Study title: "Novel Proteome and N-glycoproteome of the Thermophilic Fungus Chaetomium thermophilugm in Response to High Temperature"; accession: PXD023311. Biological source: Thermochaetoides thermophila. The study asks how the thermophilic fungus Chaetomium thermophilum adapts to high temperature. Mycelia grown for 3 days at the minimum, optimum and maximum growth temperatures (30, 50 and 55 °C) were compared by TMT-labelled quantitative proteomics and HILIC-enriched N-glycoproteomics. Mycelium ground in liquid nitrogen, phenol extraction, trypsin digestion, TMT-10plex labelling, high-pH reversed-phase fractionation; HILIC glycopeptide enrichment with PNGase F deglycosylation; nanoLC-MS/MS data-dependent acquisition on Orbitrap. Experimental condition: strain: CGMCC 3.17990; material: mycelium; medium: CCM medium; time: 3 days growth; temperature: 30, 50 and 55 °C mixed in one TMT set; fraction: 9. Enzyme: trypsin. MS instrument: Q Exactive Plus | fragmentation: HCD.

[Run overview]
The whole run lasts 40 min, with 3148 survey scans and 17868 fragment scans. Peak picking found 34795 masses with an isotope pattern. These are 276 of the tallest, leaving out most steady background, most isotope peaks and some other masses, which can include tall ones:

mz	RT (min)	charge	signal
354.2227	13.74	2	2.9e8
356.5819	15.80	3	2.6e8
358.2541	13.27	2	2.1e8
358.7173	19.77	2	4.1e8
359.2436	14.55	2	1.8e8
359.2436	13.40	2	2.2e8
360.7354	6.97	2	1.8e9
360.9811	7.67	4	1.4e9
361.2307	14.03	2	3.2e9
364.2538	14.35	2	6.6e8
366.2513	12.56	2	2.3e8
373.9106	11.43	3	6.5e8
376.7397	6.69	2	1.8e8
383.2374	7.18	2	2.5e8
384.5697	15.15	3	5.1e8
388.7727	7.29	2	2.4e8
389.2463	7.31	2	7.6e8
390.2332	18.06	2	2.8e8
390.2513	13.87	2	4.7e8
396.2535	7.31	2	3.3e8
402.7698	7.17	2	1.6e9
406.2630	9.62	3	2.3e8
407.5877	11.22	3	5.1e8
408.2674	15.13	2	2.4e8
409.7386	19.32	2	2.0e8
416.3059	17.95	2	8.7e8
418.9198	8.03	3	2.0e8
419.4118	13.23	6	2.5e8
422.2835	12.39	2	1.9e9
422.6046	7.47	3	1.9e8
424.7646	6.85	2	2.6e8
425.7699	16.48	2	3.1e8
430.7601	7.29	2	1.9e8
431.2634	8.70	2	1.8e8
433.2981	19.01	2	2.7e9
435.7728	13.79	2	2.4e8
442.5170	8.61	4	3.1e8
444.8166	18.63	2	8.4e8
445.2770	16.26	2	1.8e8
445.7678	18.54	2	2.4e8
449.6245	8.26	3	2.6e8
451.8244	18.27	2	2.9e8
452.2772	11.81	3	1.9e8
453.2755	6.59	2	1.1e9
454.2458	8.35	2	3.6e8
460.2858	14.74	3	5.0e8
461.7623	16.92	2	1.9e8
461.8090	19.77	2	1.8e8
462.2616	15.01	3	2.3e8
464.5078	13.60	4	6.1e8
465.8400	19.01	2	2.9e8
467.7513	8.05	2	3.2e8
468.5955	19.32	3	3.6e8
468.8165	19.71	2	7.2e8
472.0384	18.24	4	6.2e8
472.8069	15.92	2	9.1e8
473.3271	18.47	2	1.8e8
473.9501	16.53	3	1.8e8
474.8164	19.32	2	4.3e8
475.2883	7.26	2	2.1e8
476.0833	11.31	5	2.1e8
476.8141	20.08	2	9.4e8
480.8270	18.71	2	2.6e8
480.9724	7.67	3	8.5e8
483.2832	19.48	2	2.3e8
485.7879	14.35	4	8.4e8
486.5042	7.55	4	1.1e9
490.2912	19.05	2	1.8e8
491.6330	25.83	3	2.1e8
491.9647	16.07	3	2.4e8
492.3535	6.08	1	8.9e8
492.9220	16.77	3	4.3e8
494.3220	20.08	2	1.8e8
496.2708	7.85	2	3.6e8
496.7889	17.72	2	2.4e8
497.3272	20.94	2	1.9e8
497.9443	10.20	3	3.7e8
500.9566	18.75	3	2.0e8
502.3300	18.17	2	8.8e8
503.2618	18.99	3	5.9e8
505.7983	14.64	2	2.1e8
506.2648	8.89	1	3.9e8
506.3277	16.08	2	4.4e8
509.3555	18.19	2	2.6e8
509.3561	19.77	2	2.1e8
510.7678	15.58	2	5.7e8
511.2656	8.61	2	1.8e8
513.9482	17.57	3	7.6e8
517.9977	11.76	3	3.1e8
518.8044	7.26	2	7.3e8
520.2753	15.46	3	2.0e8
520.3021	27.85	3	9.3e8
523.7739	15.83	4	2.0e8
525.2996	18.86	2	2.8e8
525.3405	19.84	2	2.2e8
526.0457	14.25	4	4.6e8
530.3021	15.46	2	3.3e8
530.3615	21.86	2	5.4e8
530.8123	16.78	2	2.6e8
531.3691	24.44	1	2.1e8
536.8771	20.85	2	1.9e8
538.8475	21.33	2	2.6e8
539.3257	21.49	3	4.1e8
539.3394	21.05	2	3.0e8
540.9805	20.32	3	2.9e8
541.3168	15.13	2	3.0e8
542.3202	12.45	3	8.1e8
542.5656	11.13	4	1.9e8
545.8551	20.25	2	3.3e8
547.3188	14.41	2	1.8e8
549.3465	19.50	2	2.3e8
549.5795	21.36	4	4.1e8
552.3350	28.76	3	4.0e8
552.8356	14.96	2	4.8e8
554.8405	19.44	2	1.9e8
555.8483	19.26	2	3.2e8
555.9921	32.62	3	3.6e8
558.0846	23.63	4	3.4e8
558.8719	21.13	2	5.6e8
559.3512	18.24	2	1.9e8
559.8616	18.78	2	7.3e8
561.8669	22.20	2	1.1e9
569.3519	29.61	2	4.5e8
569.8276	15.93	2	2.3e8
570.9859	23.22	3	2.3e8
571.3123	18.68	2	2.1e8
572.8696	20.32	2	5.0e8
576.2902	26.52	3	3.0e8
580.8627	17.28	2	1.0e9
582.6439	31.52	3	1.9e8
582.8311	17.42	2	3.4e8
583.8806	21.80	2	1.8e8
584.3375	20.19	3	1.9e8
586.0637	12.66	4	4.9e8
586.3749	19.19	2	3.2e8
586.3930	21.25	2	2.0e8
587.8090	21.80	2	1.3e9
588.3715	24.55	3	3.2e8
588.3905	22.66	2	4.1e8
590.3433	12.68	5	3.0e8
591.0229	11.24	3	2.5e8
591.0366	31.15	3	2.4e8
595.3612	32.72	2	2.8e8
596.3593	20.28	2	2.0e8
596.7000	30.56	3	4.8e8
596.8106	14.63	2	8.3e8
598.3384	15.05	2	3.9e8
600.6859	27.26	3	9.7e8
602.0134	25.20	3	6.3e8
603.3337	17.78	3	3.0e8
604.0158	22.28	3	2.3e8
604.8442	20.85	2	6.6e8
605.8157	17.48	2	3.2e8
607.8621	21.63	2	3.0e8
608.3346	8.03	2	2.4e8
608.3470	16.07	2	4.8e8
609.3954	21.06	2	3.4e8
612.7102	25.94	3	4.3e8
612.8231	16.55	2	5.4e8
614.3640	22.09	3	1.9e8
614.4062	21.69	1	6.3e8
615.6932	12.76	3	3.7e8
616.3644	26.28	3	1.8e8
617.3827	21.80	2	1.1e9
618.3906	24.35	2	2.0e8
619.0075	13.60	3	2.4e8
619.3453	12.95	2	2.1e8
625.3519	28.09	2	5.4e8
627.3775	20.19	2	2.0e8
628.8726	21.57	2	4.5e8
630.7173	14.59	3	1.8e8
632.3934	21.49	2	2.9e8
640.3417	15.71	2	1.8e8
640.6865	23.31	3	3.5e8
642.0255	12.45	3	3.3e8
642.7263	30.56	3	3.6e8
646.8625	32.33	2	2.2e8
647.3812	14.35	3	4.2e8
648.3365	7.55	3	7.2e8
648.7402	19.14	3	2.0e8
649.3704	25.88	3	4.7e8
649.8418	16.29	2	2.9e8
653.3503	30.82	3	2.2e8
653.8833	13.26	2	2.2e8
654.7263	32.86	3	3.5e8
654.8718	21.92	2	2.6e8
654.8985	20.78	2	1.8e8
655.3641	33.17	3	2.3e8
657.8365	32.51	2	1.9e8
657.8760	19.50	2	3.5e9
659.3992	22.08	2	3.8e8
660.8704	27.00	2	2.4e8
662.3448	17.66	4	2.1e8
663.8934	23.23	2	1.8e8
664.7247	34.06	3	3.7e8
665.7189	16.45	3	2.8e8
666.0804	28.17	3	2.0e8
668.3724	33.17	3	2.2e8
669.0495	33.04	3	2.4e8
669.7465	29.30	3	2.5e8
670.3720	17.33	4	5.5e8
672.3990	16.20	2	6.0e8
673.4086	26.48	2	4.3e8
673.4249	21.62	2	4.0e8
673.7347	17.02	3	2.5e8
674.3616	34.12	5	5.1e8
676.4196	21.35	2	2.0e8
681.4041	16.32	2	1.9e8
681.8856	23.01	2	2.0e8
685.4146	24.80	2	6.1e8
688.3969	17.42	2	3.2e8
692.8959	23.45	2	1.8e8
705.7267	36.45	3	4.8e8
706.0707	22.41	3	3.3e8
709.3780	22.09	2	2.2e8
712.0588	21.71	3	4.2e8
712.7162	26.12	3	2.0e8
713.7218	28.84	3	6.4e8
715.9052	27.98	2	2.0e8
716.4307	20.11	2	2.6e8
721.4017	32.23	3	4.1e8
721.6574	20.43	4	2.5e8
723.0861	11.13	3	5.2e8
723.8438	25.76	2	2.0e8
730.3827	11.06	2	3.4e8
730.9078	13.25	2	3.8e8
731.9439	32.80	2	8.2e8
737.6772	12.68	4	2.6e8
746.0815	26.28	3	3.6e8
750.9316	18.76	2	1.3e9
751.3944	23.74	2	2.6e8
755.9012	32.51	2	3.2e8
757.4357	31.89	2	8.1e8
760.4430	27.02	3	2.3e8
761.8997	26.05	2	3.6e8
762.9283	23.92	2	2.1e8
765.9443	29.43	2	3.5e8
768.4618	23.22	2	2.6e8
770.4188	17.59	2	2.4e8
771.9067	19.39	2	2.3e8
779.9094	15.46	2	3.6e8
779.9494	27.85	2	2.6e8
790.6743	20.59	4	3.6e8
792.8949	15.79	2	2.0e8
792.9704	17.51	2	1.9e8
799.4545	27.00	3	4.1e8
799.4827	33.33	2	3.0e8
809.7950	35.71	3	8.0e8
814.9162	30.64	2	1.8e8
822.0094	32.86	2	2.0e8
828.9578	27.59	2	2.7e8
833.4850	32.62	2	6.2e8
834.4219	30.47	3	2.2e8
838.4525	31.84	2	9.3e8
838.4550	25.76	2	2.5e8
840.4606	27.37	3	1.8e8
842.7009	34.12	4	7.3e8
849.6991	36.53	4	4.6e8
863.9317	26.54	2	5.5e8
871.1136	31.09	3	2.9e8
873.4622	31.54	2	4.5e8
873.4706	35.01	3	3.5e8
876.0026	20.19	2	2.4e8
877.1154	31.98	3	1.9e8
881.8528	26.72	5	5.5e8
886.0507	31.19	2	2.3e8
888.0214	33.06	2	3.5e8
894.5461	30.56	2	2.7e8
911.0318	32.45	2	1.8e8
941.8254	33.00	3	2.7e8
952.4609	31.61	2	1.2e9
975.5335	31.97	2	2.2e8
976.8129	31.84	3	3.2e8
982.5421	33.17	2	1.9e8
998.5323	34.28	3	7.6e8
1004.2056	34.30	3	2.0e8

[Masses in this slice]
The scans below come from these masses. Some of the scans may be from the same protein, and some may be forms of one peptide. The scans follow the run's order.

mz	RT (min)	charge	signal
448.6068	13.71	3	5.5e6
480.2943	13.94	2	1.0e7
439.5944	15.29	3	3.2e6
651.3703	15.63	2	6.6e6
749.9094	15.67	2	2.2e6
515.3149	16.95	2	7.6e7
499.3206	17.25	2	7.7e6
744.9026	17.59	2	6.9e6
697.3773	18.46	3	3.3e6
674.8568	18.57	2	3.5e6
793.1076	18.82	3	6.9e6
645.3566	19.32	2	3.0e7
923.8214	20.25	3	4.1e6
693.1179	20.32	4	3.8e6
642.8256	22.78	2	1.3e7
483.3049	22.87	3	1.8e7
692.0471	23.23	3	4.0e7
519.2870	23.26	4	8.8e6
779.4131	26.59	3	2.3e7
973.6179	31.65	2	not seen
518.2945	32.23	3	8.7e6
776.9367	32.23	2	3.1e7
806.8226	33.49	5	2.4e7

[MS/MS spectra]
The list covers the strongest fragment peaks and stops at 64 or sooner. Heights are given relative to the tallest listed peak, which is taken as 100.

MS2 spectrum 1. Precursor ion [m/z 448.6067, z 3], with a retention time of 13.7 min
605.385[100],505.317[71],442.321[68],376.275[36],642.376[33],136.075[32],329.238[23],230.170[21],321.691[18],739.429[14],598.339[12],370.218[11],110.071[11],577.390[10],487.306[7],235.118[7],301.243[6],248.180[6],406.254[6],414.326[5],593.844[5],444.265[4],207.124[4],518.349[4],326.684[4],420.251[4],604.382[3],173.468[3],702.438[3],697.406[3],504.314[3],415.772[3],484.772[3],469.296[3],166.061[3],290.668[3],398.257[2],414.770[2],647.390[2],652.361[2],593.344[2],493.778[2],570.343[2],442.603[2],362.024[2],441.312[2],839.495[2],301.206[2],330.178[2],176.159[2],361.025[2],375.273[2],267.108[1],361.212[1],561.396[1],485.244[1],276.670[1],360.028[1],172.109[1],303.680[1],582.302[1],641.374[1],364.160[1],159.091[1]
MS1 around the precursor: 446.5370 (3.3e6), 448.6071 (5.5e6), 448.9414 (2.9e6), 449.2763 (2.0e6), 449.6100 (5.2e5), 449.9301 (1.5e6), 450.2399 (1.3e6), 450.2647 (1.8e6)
Leading candidate: [+229.1629]-VIYPHEK[+229.1629]
Chance of being right: 0.99
Protein: NADP-dependent oxidoreductase domain-containing protein (CTHT_0042070, G0SAF3, Chaetomium thermophilum)
Fragment annotation: {"b3": 605.385, "y2": 505.317, "b2": 442.321, "y1": 376.275, "y3": 642.376, "imm Y": 136.075, "b1": 329.238, "cleaved tag": 230.170, "y3^2+": 321.691, "y4": 739.429, "y4^2+": 370.218, "imm H": 110.071, "a3": 577.390, "y2-H2O": 487.306, "internal-PH": 235.118, "a1": 301.243, "a2": 414.326, "internal-PH-CO": 207.124, "b5^2+": 420.251, "b4": 702.438, "b6^2+": 484.772, "parent-H2O^3+": 442.603, "b5": 839.495, "internal-HE": 267.108, "y4-H2O^2+": 361.212, "internal-PHE": 364.160}

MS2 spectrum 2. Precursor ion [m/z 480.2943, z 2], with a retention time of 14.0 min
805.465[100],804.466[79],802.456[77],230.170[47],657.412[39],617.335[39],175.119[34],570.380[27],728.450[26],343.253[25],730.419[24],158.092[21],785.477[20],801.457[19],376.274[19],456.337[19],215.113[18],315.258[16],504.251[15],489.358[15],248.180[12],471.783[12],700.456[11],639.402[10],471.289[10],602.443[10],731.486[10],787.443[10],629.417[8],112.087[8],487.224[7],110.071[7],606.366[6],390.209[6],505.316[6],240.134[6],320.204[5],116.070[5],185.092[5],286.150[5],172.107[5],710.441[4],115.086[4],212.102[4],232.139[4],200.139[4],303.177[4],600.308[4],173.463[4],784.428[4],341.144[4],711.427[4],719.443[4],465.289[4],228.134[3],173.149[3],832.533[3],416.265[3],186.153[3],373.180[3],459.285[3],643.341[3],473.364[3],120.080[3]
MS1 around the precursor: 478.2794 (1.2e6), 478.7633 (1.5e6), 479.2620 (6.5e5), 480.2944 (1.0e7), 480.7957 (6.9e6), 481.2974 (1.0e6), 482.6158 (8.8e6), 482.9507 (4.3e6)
Leading candidate: [+229.1629]-LLNSAGR
Chance of being right: 0.99
Protein: Ser/thr protein phosphatase family-like protein (CTHT_0008110, G0RZY9, Chaetomium thermophilum)
Fragment annotation: {"cleaved tag": 230.170, "b4": 657.412, "y6": 617.335, "y1": 175.119, "b3": 570.380, "b5": 728.450, "b1": 343.253, "y1-NH3": 158.092, "b6": 785.477, "b2": 456.337, "y2-NH3": 215.113, "a1": 315.258, "y5": 504.251, "parent-NH3^2+": 471.783, "a5": 700.456, "b4-H2O": 639.402, "parent-H2O^2+": 471.289, "a4": 629.417, "imm R-NH3": 112.087, "y5-NH3": 487.224, "y4": 390.209, "y3-NH3": 286.150, "b5-H2O": 710.441, "y2": 232.139, "internal-LN-CO": 200.139, "y3": 303.177, "y6-NH3": 600.308, "b5-NH3": 711.427, "internal-LN": 228.134, "y4-NH3": 373.180}

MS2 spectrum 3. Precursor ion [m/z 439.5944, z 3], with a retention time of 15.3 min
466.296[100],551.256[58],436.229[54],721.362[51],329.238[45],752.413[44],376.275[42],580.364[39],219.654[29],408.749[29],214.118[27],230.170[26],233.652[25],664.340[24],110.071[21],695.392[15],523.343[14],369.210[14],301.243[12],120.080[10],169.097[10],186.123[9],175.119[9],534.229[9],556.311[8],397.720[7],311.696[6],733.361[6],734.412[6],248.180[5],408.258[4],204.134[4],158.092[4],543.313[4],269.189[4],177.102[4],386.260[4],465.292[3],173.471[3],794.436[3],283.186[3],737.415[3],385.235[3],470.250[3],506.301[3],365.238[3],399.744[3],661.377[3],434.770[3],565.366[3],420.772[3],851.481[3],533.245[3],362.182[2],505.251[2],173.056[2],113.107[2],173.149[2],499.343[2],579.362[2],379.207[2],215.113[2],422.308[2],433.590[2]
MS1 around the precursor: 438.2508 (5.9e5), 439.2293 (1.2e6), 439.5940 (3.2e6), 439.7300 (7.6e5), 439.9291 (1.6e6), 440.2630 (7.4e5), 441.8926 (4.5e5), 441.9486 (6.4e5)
Leading candidate: [+229.1629]-VHVGDGFK[+229.1629]
Chance of being right: 0.99
Protein: Spermidine synthase-like protein (CTHT_0062570, G0SE62, Chaetomium thermophilum)
Fragment annotation: {"b2": 466.296, "b1": 329.238, "y5": 752.413, "y1": 376.275, "y3": 580.364, "cleaved tag": 230.170, "b2^2+": 233.652, "imm H": 110.071, "y4": 695.392, "y2": 523.343, "b5^2+": 369.210, "a1": 301.243, "imm F": 120.080, "b6^2+": 397.720, "b4^2+": 311.696, "b6": 794.436, "b3^2+": 283.186, "b5": 737.415, "b3": 565.366, "y6": 851.481, "internal-GD": 173.056, "parent-H2O^3+": 433.590}

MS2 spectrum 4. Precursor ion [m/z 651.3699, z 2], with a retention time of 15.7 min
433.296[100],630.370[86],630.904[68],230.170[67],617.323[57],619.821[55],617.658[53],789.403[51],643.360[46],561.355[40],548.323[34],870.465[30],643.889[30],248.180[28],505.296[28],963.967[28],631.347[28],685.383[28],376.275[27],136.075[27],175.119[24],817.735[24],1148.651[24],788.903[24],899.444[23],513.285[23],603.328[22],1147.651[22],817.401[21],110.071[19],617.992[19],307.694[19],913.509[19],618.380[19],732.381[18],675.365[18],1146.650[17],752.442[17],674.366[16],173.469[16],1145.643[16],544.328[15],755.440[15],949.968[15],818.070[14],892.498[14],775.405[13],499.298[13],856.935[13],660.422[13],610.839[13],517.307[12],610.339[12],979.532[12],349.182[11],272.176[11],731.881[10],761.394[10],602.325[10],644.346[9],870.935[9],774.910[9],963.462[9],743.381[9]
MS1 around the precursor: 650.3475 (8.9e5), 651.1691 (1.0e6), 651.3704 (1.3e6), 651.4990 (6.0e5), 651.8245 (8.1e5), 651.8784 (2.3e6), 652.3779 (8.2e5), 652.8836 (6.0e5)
Leading candidate: no confident match

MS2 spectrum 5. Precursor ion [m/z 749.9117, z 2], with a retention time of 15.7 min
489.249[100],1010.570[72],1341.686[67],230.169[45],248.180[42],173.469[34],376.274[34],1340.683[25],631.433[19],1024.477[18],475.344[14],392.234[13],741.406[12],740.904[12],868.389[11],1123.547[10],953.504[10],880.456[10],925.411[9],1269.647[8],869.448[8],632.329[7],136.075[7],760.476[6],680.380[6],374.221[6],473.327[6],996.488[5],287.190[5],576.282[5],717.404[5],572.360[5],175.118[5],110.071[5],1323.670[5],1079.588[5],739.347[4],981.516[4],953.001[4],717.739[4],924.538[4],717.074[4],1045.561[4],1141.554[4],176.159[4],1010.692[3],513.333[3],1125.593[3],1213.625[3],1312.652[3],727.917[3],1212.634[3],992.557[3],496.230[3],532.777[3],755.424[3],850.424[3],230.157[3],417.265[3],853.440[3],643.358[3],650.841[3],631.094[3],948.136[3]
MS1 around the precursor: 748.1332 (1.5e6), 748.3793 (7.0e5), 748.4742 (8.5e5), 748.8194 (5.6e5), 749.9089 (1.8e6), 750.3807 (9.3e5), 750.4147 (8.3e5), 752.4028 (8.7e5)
Leading candidate: [+229.1629]-GSN[+0.9840]SYEGVVK[+229.1629]
Chance of being right: 0.99
Protein: NADP-dependent oxidoreductase domain-containing protein (CTHT_0042070, G0SAF3, Chaetomium thermophilum)
Fragment annotation: {"b3": 489.249, "y7": 1010.570, "cleaved tag": 230.169, "y1": 376.274, "y4": 631.433, "b8": 1024.477, "y2": 475.344, "parent-H2O^2+ isotope": 741.406, "parent-H2O^2+": 740.904, "b6": 868.389, "b9": 1123.547, "b7": 925.411, "imm Y": 136.075, "y5": 760.476, "b2": 374.221, "a8": 996.488, "b1": 287.190, "b4": 576.282, "b5": 739.347, "y8": 1125.593, "y9": 1212.634, "y7-H2O": 992.557}

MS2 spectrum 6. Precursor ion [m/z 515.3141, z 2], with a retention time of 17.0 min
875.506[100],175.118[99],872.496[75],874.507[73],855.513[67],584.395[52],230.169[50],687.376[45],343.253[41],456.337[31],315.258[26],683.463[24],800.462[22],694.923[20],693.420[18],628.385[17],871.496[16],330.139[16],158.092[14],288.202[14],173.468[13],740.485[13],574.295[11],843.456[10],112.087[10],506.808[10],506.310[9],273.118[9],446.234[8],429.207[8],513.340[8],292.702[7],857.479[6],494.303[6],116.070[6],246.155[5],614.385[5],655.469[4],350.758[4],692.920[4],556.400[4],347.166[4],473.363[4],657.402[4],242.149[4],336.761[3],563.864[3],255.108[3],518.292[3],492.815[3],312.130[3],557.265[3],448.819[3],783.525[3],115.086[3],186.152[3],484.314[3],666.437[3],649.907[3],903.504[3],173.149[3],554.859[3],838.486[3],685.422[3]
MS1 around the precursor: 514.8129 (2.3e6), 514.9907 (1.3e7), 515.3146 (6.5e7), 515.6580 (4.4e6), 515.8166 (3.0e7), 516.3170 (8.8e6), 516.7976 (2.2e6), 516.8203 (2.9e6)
Leading candidate: [+229.1629]-IIQVGDR
Chance of being right: 0.99
Protein: C-1-tetrahydrofolate synthase, cytoplasmic (CTHT_0045900, G0S9H4, Chaetomium thermophilum)
Fragment annotation: {"y1": 175.118, "b6": 855.513, "b3": 584.395, "cleaved tag": 230.169, "y6": 687.376, "b1": 343.253, "b2": 456.337, "a1": 315.258, "b4": 683.463, "y3-NH3": 330.139, "y1-NH3": 158.092, "b5": 740.485, "y5": 574.295, "imm R-NH3": 112.087, "parent-H2O^2+ isotope": 506.808, "parent-H2O^2+": 506.310, "y2-NH3": 273.118, "y4": 446.234, "y4-NH3": 429.207, "a4": 655.469, "a3": 556.400, "y3": 347.166, "internal-IQ": 242.149, "y5-NH3": 557.265, "b4-NH3": 666.437, "b6-NH3": 838.486}

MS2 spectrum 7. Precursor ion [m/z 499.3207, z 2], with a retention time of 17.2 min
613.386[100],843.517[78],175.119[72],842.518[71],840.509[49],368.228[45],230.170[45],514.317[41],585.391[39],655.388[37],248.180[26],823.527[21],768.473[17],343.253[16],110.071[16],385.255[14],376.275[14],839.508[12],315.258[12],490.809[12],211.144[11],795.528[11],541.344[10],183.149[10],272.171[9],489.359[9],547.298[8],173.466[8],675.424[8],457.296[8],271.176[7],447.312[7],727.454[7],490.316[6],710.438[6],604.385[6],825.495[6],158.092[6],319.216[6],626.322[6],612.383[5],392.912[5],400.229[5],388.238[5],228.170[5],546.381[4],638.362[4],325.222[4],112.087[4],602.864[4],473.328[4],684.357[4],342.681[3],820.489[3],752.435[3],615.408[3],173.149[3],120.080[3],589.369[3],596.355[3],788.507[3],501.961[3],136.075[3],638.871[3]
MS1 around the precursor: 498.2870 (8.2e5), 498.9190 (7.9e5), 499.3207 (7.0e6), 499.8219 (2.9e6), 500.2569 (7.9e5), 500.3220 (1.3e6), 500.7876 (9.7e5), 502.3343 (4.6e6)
Leading candidate: [+229.1629]-INGVPLR
Chance of being right: 0.99
Protein: 60S ribosomal protein L6 (CTHT_0009640, G0S0D6, Chaetomium thermophilum)
Fragment annotation: {"b4": 613.386, "y1": 175.119, "y3-NH3": 368.228, "cleaved tag": 230.170, "b3": 514.317, "a4": 585.391, "y6": 655.388, "b6": 823.527, "b1": 343.253, "y3": 385.255, "a1": 315.258, "parent-NH3^2+": 490.809, "internal-PL": 211.144, "a6": 795.528, "y5": 541.344, "internal-PL-CO": 183.149, "b2": 457.296, "y5^2+": 271.176, "parent-H2O^2+": 490.316, "b5": 710.438, "y1-NH3": 158.092, "y6-NH3": 638.362, "imm R-NH3": 112.087, "b4-NH3": 596.355}

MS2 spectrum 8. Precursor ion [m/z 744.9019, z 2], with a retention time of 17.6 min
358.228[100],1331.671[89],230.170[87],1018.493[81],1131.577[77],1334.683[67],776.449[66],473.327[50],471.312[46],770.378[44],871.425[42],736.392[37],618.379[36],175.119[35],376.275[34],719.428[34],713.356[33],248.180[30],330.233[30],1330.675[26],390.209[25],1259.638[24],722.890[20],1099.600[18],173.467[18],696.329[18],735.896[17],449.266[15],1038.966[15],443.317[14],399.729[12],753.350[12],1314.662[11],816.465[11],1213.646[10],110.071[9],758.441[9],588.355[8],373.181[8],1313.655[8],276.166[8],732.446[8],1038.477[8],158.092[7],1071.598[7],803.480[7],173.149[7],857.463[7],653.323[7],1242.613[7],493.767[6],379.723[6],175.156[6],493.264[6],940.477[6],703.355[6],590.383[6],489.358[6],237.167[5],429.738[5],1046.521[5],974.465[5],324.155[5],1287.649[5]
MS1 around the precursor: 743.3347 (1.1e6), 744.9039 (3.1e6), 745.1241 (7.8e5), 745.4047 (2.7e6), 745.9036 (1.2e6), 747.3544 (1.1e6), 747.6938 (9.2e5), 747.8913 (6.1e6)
Leading candidate: [+229.1629]-QIFTGPPENTR
Chance of being right: 0.99
Protein: Eukaryotic translation initiation factor 3 subunit C (NIP1, G0SFL2, Chaetomium thermophilum)
Fragment annotation: {"b1": 358.228, "cleaved tag": 230.170, "y9": 1018.493, "y10": 1131.577, "b5": 776.449, "b2": 471.312, "y7": 770.378, "y8": 871.425, "parent-NH3^2+": 736.392, "b3": 618.379, "y1": 175.119, "b4": 719.428, "y6": 713.356, "a1": 330.233, "y3": 390.209, "b8": 1099.600, "y6-NH3": 696.329, "parent-H2O^2+": 735.896, "a2": 443.317, "y7-NH3": 753.350, "b9": 1213.646, "b5-H2O": 758.441, "y3-NH3": 373.181, "y2": 276.166, "y1-NH3": 158.092, "a8": 1071.598, "a3": 590.383, "internal-PPE": 324.155}

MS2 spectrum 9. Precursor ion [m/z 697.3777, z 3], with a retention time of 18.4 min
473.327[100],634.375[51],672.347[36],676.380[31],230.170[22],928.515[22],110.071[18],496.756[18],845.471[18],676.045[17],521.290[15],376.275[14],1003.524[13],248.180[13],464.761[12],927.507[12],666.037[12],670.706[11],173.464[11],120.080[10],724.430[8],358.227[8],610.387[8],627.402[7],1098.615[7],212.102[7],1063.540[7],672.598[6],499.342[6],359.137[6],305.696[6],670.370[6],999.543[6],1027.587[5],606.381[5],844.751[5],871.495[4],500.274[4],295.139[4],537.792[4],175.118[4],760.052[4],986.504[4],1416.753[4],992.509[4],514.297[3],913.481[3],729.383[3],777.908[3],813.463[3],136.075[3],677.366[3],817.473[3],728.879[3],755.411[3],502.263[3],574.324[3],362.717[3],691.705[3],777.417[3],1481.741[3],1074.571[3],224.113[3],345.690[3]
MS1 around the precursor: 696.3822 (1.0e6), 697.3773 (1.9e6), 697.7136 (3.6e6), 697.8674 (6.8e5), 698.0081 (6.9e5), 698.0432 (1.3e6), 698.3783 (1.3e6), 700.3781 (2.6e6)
Leading candidate: [+229.1629]-QYLPNM[+15.9949]AVGFNHPK[+229.1629]
Chance of being right: 0.99
Protein: Spermidine synthase-like protein (CTHT_0062570, G0SE62, Chaetomium thermophilum)
Fragment annotation: {"y2": 473.327, "b3": 634.375, "parent-CH4SO^3+ isotope": 676.380, "cleaved tag": 230.170, "y6": 928.515, "imm H": 110.071, "b5": 845.471, "parent-CH4SO^3+": 676.045, "b2": 521.290, "y1": 376.275, "y6^2+": 464.761, "imm F": 120.080, "y4": 724.430, "b1": 358.227, "y3": 610.387, "y8": 1098.615, "internal-PN": 212.102, "b7": 1063.540, "internal-PNM[+15.9949]": 359.137, "y3^2+": 305.696, "b7-CH4SO": 999.543, "y7": 1027.587, "a3": 606.381, "y5": 871.495, "b6": 992.509, "y7^2+": 514.297, "y11^2+ isotope": 729.383, "imm Y": 136.075, "a5": 817.473, "y11^2+": 728.879, "y4^2+": 362.717, "parent-NH3^3+": 691.705}

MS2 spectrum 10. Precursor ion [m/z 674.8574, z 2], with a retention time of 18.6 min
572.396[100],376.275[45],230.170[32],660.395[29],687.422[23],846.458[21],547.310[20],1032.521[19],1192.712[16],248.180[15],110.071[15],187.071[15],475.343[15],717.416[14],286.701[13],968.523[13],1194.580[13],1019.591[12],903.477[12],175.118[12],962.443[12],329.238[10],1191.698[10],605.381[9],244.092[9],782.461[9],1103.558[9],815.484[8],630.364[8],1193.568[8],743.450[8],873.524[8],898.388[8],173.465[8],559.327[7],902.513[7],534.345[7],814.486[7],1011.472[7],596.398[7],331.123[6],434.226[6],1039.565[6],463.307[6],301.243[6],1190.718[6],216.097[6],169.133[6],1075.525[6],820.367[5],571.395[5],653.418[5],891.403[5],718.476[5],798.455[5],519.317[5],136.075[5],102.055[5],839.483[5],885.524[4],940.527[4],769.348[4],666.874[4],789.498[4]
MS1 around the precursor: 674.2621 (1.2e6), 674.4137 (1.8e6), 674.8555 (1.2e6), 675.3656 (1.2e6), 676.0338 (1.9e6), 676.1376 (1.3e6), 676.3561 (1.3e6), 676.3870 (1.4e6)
Leading candidate: [+229.1629]-SNEMEAALVR
Chance of being right: 0.90
Protein: DNA helicase (CTHT_0067000, G0SGN6, Chaetomium thermophilum)
Fragment annotation: {"cleaved tag": 230.170, "y1": 175.118, "b7": 962.443, "b8": 1075.525, "b5": 820.367, "b6": 891.403, "imm E": 102.055}

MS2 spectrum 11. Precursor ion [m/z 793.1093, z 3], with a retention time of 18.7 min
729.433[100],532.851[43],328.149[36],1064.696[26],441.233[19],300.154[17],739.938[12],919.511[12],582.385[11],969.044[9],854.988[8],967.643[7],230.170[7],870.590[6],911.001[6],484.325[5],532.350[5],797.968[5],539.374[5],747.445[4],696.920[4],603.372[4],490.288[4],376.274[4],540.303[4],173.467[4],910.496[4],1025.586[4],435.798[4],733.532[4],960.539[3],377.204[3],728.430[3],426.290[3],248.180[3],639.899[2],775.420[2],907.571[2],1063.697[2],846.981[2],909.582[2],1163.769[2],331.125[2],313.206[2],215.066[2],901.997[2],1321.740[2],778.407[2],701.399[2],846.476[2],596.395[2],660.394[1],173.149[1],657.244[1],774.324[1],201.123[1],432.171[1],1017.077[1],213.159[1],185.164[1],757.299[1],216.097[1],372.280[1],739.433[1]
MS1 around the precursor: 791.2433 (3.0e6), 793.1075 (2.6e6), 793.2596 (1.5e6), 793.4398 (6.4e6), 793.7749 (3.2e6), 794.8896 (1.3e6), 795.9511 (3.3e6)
Leading candidate: [+42.0106]-GDILVENTTNDVPPHK[+229.1629]K[+229.1629]
Chance of being right: 0.99
Protein: 26S proteasome regulatory subunit 6B homolog (CTHT_0016320, G0S283, Chaetomium thermophilum)
Fragment annotation: {"y5^2+": 532.851, "b3": 328.149, "y5": 1064.696, "b4": 441.233, "a3": 300.154, "y12^2+": 919.511, "y6^2+": 582.385, "y13^2+": 969.044, "y11^2+": 854.988, "y4": 967.643, "cleaved tag": 230.170, "y3": 870.590, "y12-NH3^2+": 911.001, "y4^2+": 484.325, "y10^2+": 797.968, "y9^2+": 747.445, "y8^2+": 696.920, "y1": 376.274, "b5": 540.303, "y12-H2O^2+": 910.496, "y14^2+": 1025.586, "y3^2+": 435.798, "y2": 733.532, "y13-NH3^2+": 960.539, "y7^2+": 639.899, "y11-NH3^2+ isotope": 846.981, "y6": 1163.769, "internal-TND": 331.125, "b2": 215.066, "y11-NH3^2+": 846.476, "internal-TTND": 432.171, "y14-NH3^2+": 1017.077, "internal-LV": 213.159, "internal-LV-CO": 185.164, "internal-NT": 216.097}

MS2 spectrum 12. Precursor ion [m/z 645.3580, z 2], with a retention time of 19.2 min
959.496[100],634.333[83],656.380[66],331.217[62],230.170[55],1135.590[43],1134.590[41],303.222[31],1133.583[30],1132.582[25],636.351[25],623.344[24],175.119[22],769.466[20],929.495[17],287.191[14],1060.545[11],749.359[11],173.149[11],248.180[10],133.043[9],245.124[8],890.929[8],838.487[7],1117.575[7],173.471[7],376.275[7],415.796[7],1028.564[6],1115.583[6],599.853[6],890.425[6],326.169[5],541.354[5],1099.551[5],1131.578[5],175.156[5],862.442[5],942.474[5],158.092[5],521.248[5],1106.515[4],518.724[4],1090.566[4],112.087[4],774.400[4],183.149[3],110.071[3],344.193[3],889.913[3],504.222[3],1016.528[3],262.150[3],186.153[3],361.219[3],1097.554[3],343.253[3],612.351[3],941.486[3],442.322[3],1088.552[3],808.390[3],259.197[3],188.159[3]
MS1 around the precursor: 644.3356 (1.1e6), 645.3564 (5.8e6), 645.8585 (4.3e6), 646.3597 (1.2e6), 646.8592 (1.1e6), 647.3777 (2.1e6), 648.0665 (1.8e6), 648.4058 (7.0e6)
Leading candidate: [+229.1629]-TPIDIC[+57.0215]VSR
Chance of being right: 0.99
Protein: Large ribosomal subunit protein uL15/eL18 domain-containing protein (CTHT_0072180, G0SFU6, Chaetomium thermophilum)
Fragment annotation: {"y8": 959.496, "y5": 634.333, "b4": 656.380, "b1": 331.217, "cleaved tag": 230.170, "a1": 303.222, "parent-H2O^2+": 636.351, "y1": 175.119, "b5": 769.466, "b6": 929.495, "y6": 749.359, "imm C(cam)": 133.043, "y2-NH3": 245.124, "b7": 1028.564, "internal-PID": 326.169, "b3": 541.354, "y7": 862.442, "y8-NH3": 942.474, "y1-NH3": 158.092, "y4": 521.248, "imm R-NH3": 112.087, "y3-NH3": 344.193, "y4-NH3": 504.222, "y2": 262.150, "y3": 361.219, "y8-H2O": 941.486}

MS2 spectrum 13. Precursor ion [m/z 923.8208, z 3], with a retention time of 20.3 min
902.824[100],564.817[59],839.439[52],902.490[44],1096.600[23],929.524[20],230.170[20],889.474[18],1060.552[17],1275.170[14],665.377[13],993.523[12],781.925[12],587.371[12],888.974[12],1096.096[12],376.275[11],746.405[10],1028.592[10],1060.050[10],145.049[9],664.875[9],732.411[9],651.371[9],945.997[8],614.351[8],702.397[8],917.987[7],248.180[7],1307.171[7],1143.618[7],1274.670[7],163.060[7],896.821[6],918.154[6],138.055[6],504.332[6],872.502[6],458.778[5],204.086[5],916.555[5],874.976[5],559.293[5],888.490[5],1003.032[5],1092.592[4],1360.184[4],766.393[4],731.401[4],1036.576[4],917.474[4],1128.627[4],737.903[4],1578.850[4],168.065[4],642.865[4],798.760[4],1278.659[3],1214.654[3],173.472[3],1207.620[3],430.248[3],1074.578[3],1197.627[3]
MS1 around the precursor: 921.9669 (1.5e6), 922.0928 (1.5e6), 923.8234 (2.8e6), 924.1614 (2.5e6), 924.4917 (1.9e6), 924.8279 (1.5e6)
Leading candidate: [+229.1629]-AEEK[+229.1629]PDVTYADVGGLDM[+15.9949]QK[+229.1629]
Chance of being right: 0.99
Protein: 26S proteasome regulatory subunit 6B homolog (CTHT_0016320, G0S283, Chaetomium thermophilum)
Fragment annotation: {"parent-CH4SO^3+ isotope": 902.824, "b6^2+": 564.817, "b11^2+": 839.439, "parent-CH4SO^3+": 902.490, "y7-CH4SO": 929.524, "cleaved tag": 230.170, "b12^2+ isotope": 889.474, "b16^2+ isotope": 1060.552, "b8^2+ isotope": 665.377, "y7": 993.523, "b10^2+": 781.925, "y3-CH4SO": 587.371, "b12^2+": 888.974, "y1": 376.275, "b9^2+": 746.405, "y8-CH4SO": 1028.592, "b16^2+": 1060.050, "b8^2+": 664.875, "y3": 651.371, "b14^2+": 945.997, "b7^2+": 614.351, "y4-CH4SO": 702.397, "y9-CH4SO": 1143.618, "parent-NH3^3+": 918.154, "y2": 504.332, "y6-CH4SO": 872.502, "b4^2+": 458.778, "b4": 916.555, "b3": 559.293, "y8": 1092.592, "y4": 766.393, "b13^2+": 917.474, "b6": 1128.627, "b9-NH3^2+": 737.903, "y10": 1278.659, "y10-CH4SO": 1214.654, "y9": 1207.620, "b2": 430.248, "y8-H2O": 1074.578}

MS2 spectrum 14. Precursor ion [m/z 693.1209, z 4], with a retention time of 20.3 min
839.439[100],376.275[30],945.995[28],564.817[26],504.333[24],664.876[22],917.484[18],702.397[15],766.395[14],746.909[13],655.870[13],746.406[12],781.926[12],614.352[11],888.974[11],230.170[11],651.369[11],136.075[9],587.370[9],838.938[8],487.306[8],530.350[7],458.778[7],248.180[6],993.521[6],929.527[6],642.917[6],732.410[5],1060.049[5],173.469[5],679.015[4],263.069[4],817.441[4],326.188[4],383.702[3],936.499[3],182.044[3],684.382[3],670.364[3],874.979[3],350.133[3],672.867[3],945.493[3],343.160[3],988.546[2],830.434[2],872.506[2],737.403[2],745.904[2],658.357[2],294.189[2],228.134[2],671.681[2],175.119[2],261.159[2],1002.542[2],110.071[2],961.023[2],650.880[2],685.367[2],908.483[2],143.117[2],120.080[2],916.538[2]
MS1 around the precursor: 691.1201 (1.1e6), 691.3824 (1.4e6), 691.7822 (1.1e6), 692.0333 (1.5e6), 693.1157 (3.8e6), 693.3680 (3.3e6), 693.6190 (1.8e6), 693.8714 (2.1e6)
Same neutral mass as scan 13, in a different charge state and at about the same time. The peaks in common include scan 13's b13^2+, b14^2+, b16^2+, y1, y2, y3, y4 and y7.
Leading candidate: [+229.1629]-AEEK[+229.1629]PDVTYADVGGLDM[+15.9949]QK[+229.1629]
Chance of being right: 0.99
Protein: 26S proteasome regulatory subunit 6B homolog (CTHT_0016320, G0S283, Chaetomium thermophilum)
Fragment annotation: {"b11^2+": 839.439, "y1": 376.275, "b14^2+": 945.995, "b6^2+": 564.817, "y2": 504.333, "b8^2+": 664.876, "b13^2+": 917.484, "y4-CH4SO": 702.397, "y4": 766.395, "b9^2+ isotope": 746.909, "b8-H2O^2+": 655.870, "b9^2+": 746.406, "b10^2+": 781.926, "b7^2+": 614.352, "b12^2+": 888.974, "cleaved tag": 230.170, "y3": 651.369, "imm Y": 136.075, "y3-CH4SO": 587.370, "y2-NH3": 487.306, "b4^2+": 458.778, "y7": 993.521, "y7-CH4SO": 929.527, "b16^2+": 1060.049, "internal-DM[+15.9949]": 263.069, "y3^2+": 326.188, "y4^2+": 383.702, "y6": 936.499, "internal-YAD": 350.133, "internal-ADVG": 343.160, "b11-H2O^2+": 830.434, "y6-CH4SO": 872.506, "b9-H2O^2+": 737.403, "y3-CH4SO^2+": 294.189, "internal-GGL": 228.134, "b15^2+": 1002.542, "b13-H2O^2+": 908.483}

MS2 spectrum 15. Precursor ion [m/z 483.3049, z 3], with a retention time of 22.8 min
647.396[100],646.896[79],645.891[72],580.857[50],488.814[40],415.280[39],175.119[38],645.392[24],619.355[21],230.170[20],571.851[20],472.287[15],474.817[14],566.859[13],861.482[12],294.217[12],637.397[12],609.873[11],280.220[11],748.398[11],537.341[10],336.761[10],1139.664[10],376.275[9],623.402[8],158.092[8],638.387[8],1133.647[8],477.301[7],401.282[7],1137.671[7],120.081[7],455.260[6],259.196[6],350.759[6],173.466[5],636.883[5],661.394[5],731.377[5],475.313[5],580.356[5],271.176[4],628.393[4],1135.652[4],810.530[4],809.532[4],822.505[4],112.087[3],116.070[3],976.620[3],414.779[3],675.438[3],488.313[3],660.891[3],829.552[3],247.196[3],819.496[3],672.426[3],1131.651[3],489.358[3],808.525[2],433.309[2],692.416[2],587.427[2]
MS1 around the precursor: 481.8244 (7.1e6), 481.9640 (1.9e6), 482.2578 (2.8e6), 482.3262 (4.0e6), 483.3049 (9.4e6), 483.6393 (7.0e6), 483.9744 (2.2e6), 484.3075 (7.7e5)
Leading candidate: [+229.1629]-K[+229.1629]IEFPSLR
Chance of being right: 0.99
Protein: 26S proteasome regulatory subunit 6B homolog (CTHT_0016320, G0S283, Chaetomium thermophilum)
Fragment annotation: {"b6^2+": 580.857, "b4^2+": 488.814, "b3^2+": 415.280, "y1": 175.119, "y5": 619.355, "cleaved tag": 230.170, "b6-H2O^2+": 571.851, "y4": 472.287, "y7": 861.482, "b1^2+": 294.217, "b7^2+": 637.397, "y6": 748.398, "b5^2+": 537.341, "y1-NH3": 158.092, "parent-H2O^3+": 477.301, "imm F": 120.081, "y4-NH3": 455.260, "b2^2+": 350.759, "y6-NH3": 731.377, "y2-NH3": 271.176, "b7-H2O^2+": 628.393, "imm R-NH3": 112.087, "b4": 976.620, "b3": 829.552, "b1": 587.427}

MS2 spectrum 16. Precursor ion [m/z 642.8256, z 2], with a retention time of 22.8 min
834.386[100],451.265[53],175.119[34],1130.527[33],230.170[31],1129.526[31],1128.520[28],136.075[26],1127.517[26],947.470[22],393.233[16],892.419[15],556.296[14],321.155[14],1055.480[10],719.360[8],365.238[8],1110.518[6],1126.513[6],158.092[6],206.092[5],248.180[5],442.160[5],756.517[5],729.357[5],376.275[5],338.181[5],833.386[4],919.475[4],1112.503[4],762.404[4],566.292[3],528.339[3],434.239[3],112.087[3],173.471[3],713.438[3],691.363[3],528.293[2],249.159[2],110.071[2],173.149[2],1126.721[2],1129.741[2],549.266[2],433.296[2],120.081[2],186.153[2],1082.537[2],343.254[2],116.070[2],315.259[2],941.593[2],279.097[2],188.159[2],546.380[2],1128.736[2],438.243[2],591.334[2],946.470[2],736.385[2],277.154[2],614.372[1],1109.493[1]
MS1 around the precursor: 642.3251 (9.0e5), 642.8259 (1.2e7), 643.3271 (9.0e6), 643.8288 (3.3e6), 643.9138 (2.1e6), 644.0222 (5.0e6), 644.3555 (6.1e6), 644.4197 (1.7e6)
Leading candidate: [+229.1629]-YYYDIYR
Chance of being right: 0.99
Protein: Ser/thr protein phosphatase family-like protein (CTHT_0008110, G0RZY9, Chaetomium thermophilum)
Fragment annotation: {"b4": 834.386, "y3": 451.265, "y1": 175.119, "cleaved tag": 230.170, "imm Y": 136.075, "b5": 947.470, "b1": 393.233, "y6": 892.419, "b2": 556.296, "y2-NH3": 321.155, "b3": 719.360, "a1": 365.238, "y1-NH3": 158.092, "internal-YYD": 442.160, "y5": 729.357, "y2": 338.181, "a5": 919.475, "y4": 566.292, "y3-NH3": 434.239, "imm R-NH3": 112.087, "a3": 691.363, "internal-IY-CO": 249.159, "y4-NH3": 549.266, "internal-YD": 279.097, "internal-IY": 277.154}

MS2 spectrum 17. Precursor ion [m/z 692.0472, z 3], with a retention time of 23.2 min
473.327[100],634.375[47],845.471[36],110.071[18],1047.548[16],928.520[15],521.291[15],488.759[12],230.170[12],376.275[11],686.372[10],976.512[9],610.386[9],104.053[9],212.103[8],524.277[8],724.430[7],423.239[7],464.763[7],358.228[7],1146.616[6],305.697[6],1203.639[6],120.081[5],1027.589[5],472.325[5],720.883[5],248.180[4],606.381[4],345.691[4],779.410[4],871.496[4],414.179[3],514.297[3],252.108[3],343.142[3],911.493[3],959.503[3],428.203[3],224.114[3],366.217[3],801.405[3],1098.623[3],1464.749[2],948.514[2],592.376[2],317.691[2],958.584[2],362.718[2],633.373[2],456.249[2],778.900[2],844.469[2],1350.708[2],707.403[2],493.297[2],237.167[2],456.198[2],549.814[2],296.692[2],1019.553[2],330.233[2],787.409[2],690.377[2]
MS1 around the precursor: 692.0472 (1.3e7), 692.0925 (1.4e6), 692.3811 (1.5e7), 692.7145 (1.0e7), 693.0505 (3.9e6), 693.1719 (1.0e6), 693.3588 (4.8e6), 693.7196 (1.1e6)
Relative to scan 9, the neutral mass is about 15.99 Da lighter. The peaks in common include that scan's y4, y4^2+, y5, y6, y6^2+, y7, y7^2+ and y8. Shifted by that mass, divided by the ion's charge: scan 9's b6 to 976.512, b7 to 1047.548, y11^2+ to 720.883.
Leading candidate: [+229.1629]-QYLPNMAVGFNHPK[+229.1629]
Chance of being right: 0.99
Protein: Spermidine synthase-like protein (CTHT_0062570, G0SE62, Chaetomium thermophilum)
Fragment annotation: {"y2": 473.327, "b3": 634.375, "b5": 845.471, "imm H": 110.071, "b7": 1047.548, "y6": 928.520, "b2": 521.291, "cleaved tag": 230.170, "y1": 376.275, "parent-NH3^3+": 686.372, "b6": 976.512, "y3": 610.386, "imm M": 104.053, "internal-PN": 212.103, "y4": 724.430, "y6^2+": 464.763, "b1": 358.228, "b8": 1146.616, "y3^2+": 305.697, "b9": 1203.639, "imm F": 120.081, "y7": 1027.589, "y11^2+": 720.883, "a3": 606.381, "y5": 871.496, "internal-PNMA": 414.179, "y7^2+": 514.297, "internal-NH": 252.108, "internal-PNM": 343.142, "y6-NH3": 911.493, "internal-NH-CO": 224.114, "b12^2+": 801.405, "y8": 1098.623, "b11": 1464.749, "a6": 948.514, "y3-H2O": 592.376, "y4^2+": 362.718, "y6-NH3^2+": 456.249, "b10": 1350.708, "y4-NH3": 707.403, "a2": 493.297, "y2^2+": 237.167, "internal-GFNH": 456.198, "y8^2+": 549.814, "a7": 1019.553, "a1": 330.233}

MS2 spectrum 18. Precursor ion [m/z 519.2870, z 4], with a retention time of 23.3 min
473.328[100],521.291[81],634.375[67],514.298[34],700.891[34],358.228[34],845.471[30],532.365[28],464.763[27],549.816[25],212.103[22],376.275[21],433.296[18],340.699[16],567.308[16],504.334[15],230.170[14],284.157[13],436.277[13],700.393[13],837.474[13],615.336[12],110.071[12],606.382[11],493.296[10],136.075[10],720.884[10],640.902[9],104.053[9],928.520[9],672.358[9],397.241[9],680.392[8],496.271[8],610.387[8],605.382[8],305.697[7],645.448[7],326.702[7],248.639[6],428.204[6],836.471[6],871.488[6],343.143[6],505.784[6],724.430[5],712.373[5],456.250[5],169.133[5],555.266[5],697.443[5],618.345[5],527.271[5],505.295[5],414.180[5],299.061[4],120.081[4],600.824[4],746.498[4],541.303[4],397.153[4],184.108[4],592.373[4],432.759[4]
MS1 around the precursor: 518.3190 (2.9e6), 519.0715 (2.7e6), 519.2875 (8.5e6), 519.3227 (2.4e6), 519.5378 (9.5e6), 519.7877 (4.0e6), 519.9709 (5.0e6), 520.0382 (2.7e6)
The same neutral mass as scan 17, in a different charge state and at about the same time. Shared peaks include that scan's y3, y3^2+, y4, y6, y6^2+, y7^2+, y8^2+ and y11^2+.
Leading candidate: [+229.1629]-QYLPNMAVGFNHPK[+229.1629]
Chance of being right: 0.99
Protein: Spermidine synthase-like protein (CTHT_0062570, G0SE62, Chaetomium thermophilum)
Fragment annotation: {"y2": 473.328, "b2": 521.291, "b3": 634.375, "y7^2+": 514.298, "b1": 358.228, "b5": 845.471, "y6^2+": 464.763, "y8^2+": 549.816, "internal-PN": 212.103, "y1": 376.275, "cleaved tag": 230.170, "y9^2+": 615.336, "imm H": 110.071, "a3": 606.382, "a2": 493.296, "imm Y": 136.075, "y11^2+": 720.884, "imm M": 104.053, "y6": 928.520, "y10^2+": 672.358, "y3": 610.387, "y3^2+": 305.697, "internal-PNM": 343.143, "y7-NH3^2+": 505.784, "y4": 724.430, "y11-NH3^2+": 712.373, "y6-NH3^2+": 456.250, "internal-PNMA": 414.180, "imm F": 120.081, "y8-NH3^2+": 541.303, "internal-PN-CO": 184.108, "y3-H2O": 592.373}

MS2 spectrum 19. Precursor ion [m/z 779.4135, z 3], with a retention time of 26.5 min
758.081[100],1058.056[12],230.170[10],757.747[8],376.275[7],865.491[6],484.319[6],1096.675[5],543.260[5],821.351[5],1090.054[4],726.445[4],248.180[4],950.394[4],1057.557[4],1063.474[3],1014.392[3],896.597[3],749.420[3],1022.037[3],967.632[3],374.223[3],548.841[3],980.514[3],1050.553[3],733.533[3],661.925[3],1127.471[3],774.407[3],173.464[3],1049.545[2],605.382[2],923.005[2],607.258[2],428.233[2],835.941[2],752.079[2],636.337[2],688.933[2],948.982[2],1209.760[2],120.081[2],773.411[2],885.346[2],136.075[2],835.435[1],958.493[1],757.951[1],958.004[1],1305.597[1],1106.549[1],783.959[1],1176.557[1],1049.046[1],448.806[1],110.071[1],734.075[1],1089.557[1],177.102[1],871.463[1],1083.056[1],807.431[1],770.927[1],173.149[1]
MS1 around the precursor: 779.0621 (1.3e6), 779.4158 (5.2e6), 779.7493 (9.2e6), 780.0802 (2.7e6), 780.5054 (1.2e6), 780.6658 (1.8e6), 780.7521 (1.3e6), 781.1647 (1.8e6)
Leading candidate: [+229.1629]-M[+15.9949]DDYDELIEAYK[+229.1629]K[+229.1629]
Chance of being right: 0.99
Protein: asparagine--tRNA ligase (CTHT_0069950, G0SHG6, Chaetomium thermophilum)
Fragment annotation: {"parent-CH4SO^3+": 758.081, "cleaved tag": 230.170, "y1": 376.275, "y10^2+": 865.491, "y4^2+": 484.319, "y5": 1096.675, "b3-CH4SO": 543.260, "b5-CH4SO": 821.351, "y8^2+": 726.445, "b6-CH4SO": 950.394, "b7-CH4SO": 1063.474, "b6": 1014.392, "y3": 896.597, "y4": 967.632, "y5^2+": 548.841, "y12^2+": 980.514, "y2": 733.533, "y7^2+": 661.925, "b7": 1127.471, "y6^2+": 605.382, "y11^2+": 923.005, "b3": 607.258, "b2-CH4SO": 428.233, "y6": 1209.760, "parent-H2O^3+": 773.411, "b5": 885.346, "imm Y": 136.075, "b9-CH4SO": 1305.597, "y9^2+": 783.959, "b8-CH4SO": 1176.557, "y3^2+": 448.806}

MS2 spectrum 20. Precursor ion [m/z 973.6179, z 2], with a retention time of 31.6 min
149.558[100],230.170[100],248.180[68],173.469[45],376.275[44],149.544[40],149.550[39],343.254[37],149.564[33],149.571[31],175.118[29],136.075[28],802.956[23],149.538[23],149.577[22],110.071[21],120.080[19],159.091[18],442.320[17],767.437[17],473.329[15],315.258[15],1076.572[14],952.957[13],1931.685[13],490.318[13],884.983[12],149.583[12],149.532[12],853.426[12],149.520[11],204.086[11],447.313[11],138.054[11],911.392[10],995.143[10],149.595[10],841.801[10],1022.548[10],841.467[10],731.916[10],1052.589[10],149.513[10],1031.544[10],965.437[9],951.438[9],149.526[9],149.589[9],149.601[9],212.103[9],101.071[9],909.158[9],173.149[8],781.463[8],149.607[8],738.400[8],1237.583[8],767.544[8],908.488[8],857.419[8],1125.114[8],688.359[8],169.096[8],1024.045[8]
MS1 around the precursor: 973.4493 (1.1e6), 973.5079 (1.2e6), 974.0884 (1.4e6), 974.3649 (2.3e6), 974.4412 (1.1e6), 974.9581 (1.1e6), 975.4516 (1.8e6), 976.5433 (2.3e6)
Leading candidate: none found

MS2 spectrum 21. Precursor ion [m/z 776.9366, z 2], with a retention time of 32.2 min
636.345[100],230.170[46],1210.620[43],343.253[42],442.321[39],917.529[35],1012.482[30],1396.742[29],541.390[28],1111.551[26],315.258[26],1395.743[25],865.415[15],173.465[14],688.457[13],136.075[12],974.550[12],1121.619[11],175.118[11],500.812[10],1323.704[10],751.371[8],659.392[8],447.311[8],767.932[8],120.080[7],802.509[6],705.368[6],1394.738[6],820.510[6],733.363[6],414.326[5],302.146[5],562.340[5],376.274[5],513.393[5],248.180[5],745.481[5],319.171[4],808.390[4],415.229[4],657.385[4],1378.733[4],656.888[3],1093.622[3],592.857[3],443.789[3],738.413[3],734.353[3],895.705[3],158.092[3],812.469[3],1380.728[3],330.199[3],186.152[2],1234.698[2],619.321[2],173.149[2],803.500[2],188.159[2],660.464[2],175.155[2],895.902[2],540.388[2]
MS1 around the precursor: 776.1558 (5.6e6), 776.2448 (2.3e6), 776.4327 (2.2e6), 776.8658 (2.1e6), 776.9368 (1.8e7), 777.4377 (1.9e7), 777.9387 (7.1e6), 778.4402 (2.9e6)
Leading candidate: [+229.1629]-IVVFGGN[+0.9840]GFLGSR
Chance of being right: 0.99
Protein: NAD-dependent epimerase/dehydratase domain-containing protein (CTHT_0024870, G0S5N2, Chaetomium thermophilum)
Fragment annotation: {"y6": 636.345, "cleaved tag": 230.170, "y12": 1210.620, "b1": 343.253, "b2": 442.321, "b7": 917.529, "y10": 1012.482, "b3": 541.390, "y11": 1111.551, "a1": 315.258, "y9": 865.415, "b4": 688.457, "b8": 974.550, "b9": 1121.619, "y1": 175.118, "y7": 751.371, "parent-H2O^2+": 767.932, "imm F": 120.080, "y7-H2O": 733.363, "a2": 414.326, "y3-NH3": 302.146, "a3": 513.393, "b5": 745.481, "y3": 319.171, "y8": 808.390, "y4-NH3": 415.229, "a9": 1093.622, "y1-NH3": 158.092, "b10": 1234.698, "y6-NH3": 619.321, "a4": 660.464}

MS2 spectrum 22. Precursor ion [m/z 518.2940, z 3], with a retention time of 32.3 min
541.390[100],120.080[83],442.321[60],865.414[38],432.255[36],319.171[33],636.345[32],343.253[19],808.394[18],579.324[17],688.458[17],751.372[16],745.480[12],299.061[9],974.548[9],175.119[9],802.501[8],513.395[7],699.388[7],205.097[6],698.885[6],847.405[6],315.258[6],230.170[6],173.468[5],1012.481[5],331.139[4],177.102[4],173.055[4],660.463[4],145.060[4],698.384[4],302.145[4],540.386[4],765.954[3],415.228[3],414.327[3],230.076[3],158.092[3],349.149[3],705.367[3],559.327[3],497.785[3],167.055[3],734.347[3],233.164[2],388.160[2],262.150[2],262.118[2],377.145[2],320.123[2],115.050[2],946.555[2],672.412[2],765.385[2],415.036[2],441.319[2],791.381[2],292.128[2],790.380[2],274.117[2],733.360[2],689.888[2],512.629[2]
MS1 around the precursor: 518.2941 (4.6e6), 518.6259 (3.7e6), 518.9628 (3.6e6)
Same neutral mass as scan 21, at another charge and at about the same time. Shared peaks include that scan's b8, y1, y3, y6, y7, y8, y9 and y10.
Leading candidate: [+229.1629]-IVVFGGN[+0.9840]GFLGSR
Chance of being right: 0.99
Protein: NAD-dependent epimerase/dehydratase domain-containing protein (CTHT_0024870, G0S5N2, Chaetomium thermophilum)
Fragment annotation: {"b3": 541.390, "imm F": 120.080, "b2": 442.321, "y9": 865.414, "y4": 432.255, "y3": 319.171, "y6": 636.345, "b1": 343.253, "y8": 808.394, "y5": 579.324, "b4": 688.458, "y7": 751.372, "b5": 745.480, "b8": 974.548, "y1": 175.119, "b6": 802.501, "a3": 513.395, "internal-FG": 205.097, "y9-H2O": 847.405, "a1": 315.258, "cleaved tag": 230.170, "y10": 1012.481, "internal-FG-CO": 177.102, "internal-GN[+0.9840]": 173.055, "a4": 660.463, "internal-GS": 145.060, "y3-NH3": 302.145, "y4-NH3": 415.228, "a2": 414.327, "internal-GGN[+0.9840]": 230.076, "y1-NH3": 158.092, "y7-NH3": 734.347, "y2": 262.150, "internal-FGG": 262.118, "internal-FGGN[+0.9840]": 377.145, "internal-N[+0.9840]GF": 320.123, "internal-GG": 115.050, "a8": 946.555, "y8-H2O isotope": 791.381, "y8-H2O": 790.380, "y7-H2O": 733.360}

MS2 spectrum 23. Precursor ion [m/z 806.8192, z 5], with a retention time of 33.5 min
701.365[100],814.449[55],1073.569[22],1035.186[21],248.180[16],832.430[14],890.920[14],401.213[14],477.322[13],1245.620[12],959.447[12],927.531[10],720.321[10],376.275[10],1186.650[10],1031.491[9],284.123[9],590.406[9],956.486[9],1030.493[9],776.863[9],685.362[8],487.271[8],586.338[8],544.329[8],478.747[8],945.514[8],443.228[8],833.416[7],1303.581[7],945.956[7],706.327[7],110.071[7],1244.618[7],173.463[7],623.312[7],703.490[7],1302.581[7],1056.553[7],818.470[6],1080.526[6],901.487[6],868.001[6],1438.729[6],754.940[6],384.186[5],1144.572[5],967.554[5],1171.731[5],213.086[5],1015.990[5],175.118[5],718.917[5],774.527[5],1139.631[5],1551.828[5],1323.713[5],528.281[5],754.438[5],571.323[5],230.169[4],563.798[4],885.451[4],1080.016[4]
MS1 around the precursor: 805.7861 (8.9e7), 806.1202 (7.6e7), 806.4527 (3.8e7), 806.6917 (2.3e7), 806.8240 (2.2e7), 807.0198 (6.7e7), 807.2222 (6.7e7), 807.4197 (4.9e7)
Leading candidate: no confident match
Some peaks fit a peptide that may have been co-isolated: [+229.1629]-AQEEEVDLTPDALALLTK[+229.1629] (3+), giving y1 376.275, y2 477.322, y3 590.406, y4 703.490, y5 774.527, b7 1030.493, b9 1244.618

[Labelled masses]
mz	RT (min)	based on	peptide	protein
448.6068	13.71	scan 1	[+229.1629]-VIYPHEK[+229.1629]	NADP-dependent oxidoreductase domain-containing protein (G0SAF3)
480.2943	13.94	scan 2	[+229.1629]-LLNSAGR	Ser/thr protein phosphatase family-like protein (G0RZY9)
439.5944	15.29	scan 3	[+229.1629]-VHVGDGFK[+229.1629]	Spermidine synthase-like protein (G0SE62)
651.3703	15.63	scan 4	unknown	-
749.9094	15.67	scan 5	[+229.1629]-GSN[+0.9840]SYEGVVK[+229.1629]	NADP-dependent oxidoreductase domain-containing protein (G0SAF3)
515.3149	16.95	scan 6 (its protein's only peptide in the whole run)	[+229.1629]-IIQVGDR	C-1-tetrahydrofolate synthase, cytoplasmic (G0S9H4) (rests on one peptide)
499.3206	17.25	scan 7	[+229.1629]-INGVPLR	60S ribosomal protein L6 (G0S0D6)
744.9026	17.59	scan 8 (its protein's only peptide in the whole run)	[+229.1629]-QIFTGPPENTR	NIP1 (rests on one peptide)
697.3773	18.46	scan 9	[+229.1629]-QYLPNM[+15.9949]AVGFNHPK[+229.1629]	Spermidine synthase-like protein (G0SE62)
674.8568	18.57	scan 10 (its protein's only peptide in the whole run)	[+229.1629]-SNEMEAALVR	DNA helicase (G0SGN6) (rests on one peptide)
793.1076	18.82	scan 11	[+42.0106]-GDILVENTTNDVPPHK[+229.1629]K[+229.1629]	26S proteasome regulatory subunit 6B homolog (G0S283)
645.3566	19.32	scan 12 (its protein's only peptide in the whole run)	[+229.1629]-TPIDIC[+57.0215]VSR	Large ribosomal subunit protein uL15/eL18 domain-containing protein (G0SFU6) (rests on one peptide)
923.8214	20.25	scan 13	[+229.1629]-AEEK[+229.1629]PDVTYADVGGLDM[+15.9949]QK[+229.1629]	26S proteasome regulatory subunit 6B homolog (G0S283)
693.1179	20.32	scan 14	[+229.1629]-AEEK[+229.1629]PDVTYADVGGLDM[+15.9949]QK[+229.1629]	26S proteasome regulatory subunit 6B homolog (G0S283)
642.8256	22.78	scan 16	[+229.1629]-YYYDIYR	Ser/thr protein phosphatase family-like protein (G0RZY9)
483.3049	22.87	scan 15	[+229.1629]-K[+229.1629]IEFPSLR	26S proteasome regulatory subunit 6B homolog (G0S283)
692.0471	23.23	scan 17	[+229.1629]-QYLPNMAVGFNHPK[+229.1629]	Spermidine synthase-like protein (G0SE62)
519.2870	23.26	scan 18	[+229.1629]-QYLPNMAVGFNHPK[+229.1629]	Spermidine synthase-like protein (G0SE62)
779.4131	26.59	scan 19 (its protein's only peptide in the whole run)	[+229.1629]-M[+15.9949]DDYDELIEAYK[+229.1629]K[+229.1629]	asparagine--tRNA ligase (G0SHG6) (rests on one peptide)
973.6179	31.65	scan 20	unknown	-
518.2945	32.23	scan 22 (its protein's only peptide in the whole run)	[+229.1629]-IVVFGGN[+0.9840]GFLGSR	NAD-dependent epimerase/dehydratase domain-containing protein (G0S5N2) (rests on one peptide)
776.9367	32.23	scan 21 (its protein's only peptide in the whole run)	[+229.1629]-IVVFGGN[+0.9840]GFLGSR	NAD-dependent epimerase/dehydratase domain-containing protein (G0S5N2) (rests on one peptide)
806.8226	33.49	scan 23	unknown	-

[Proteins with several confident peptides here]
- Scans 1 and 5: 2 peptides of NADP-dependent oxidoreductase domain-containing protein (CTHT_0042070, G0SAF3, Chaetomium thermophilum). These scans cover residues 78-94 of its 346 residues.
- Scans 2 and 16: 2 peptides of Ser/thr protein phosphatase family-like protein (CTHT_0008110, G0RZY9, Chaetomium thermophilum). These scans cover residues 115-121 and 461-467 of its 622 residues.
- Scans 3, 9, 17 and 18: 2 peptides of Spermidine synthase-like protein (CTHT_0062570, G0SE62, Chaetomium thermophilum). These scans cover residues 131-144 and 147-154 of its 296 residues.
- Scans 11, 13, 14 and 15: 3 peptides of 26S proteasome regulatory subunit 6B homolog (CTHT_0016320, G0S283, Chaetomium thermophilum). These scans cover residues 2-18, 155-173 and 329-336 of its 420 residues.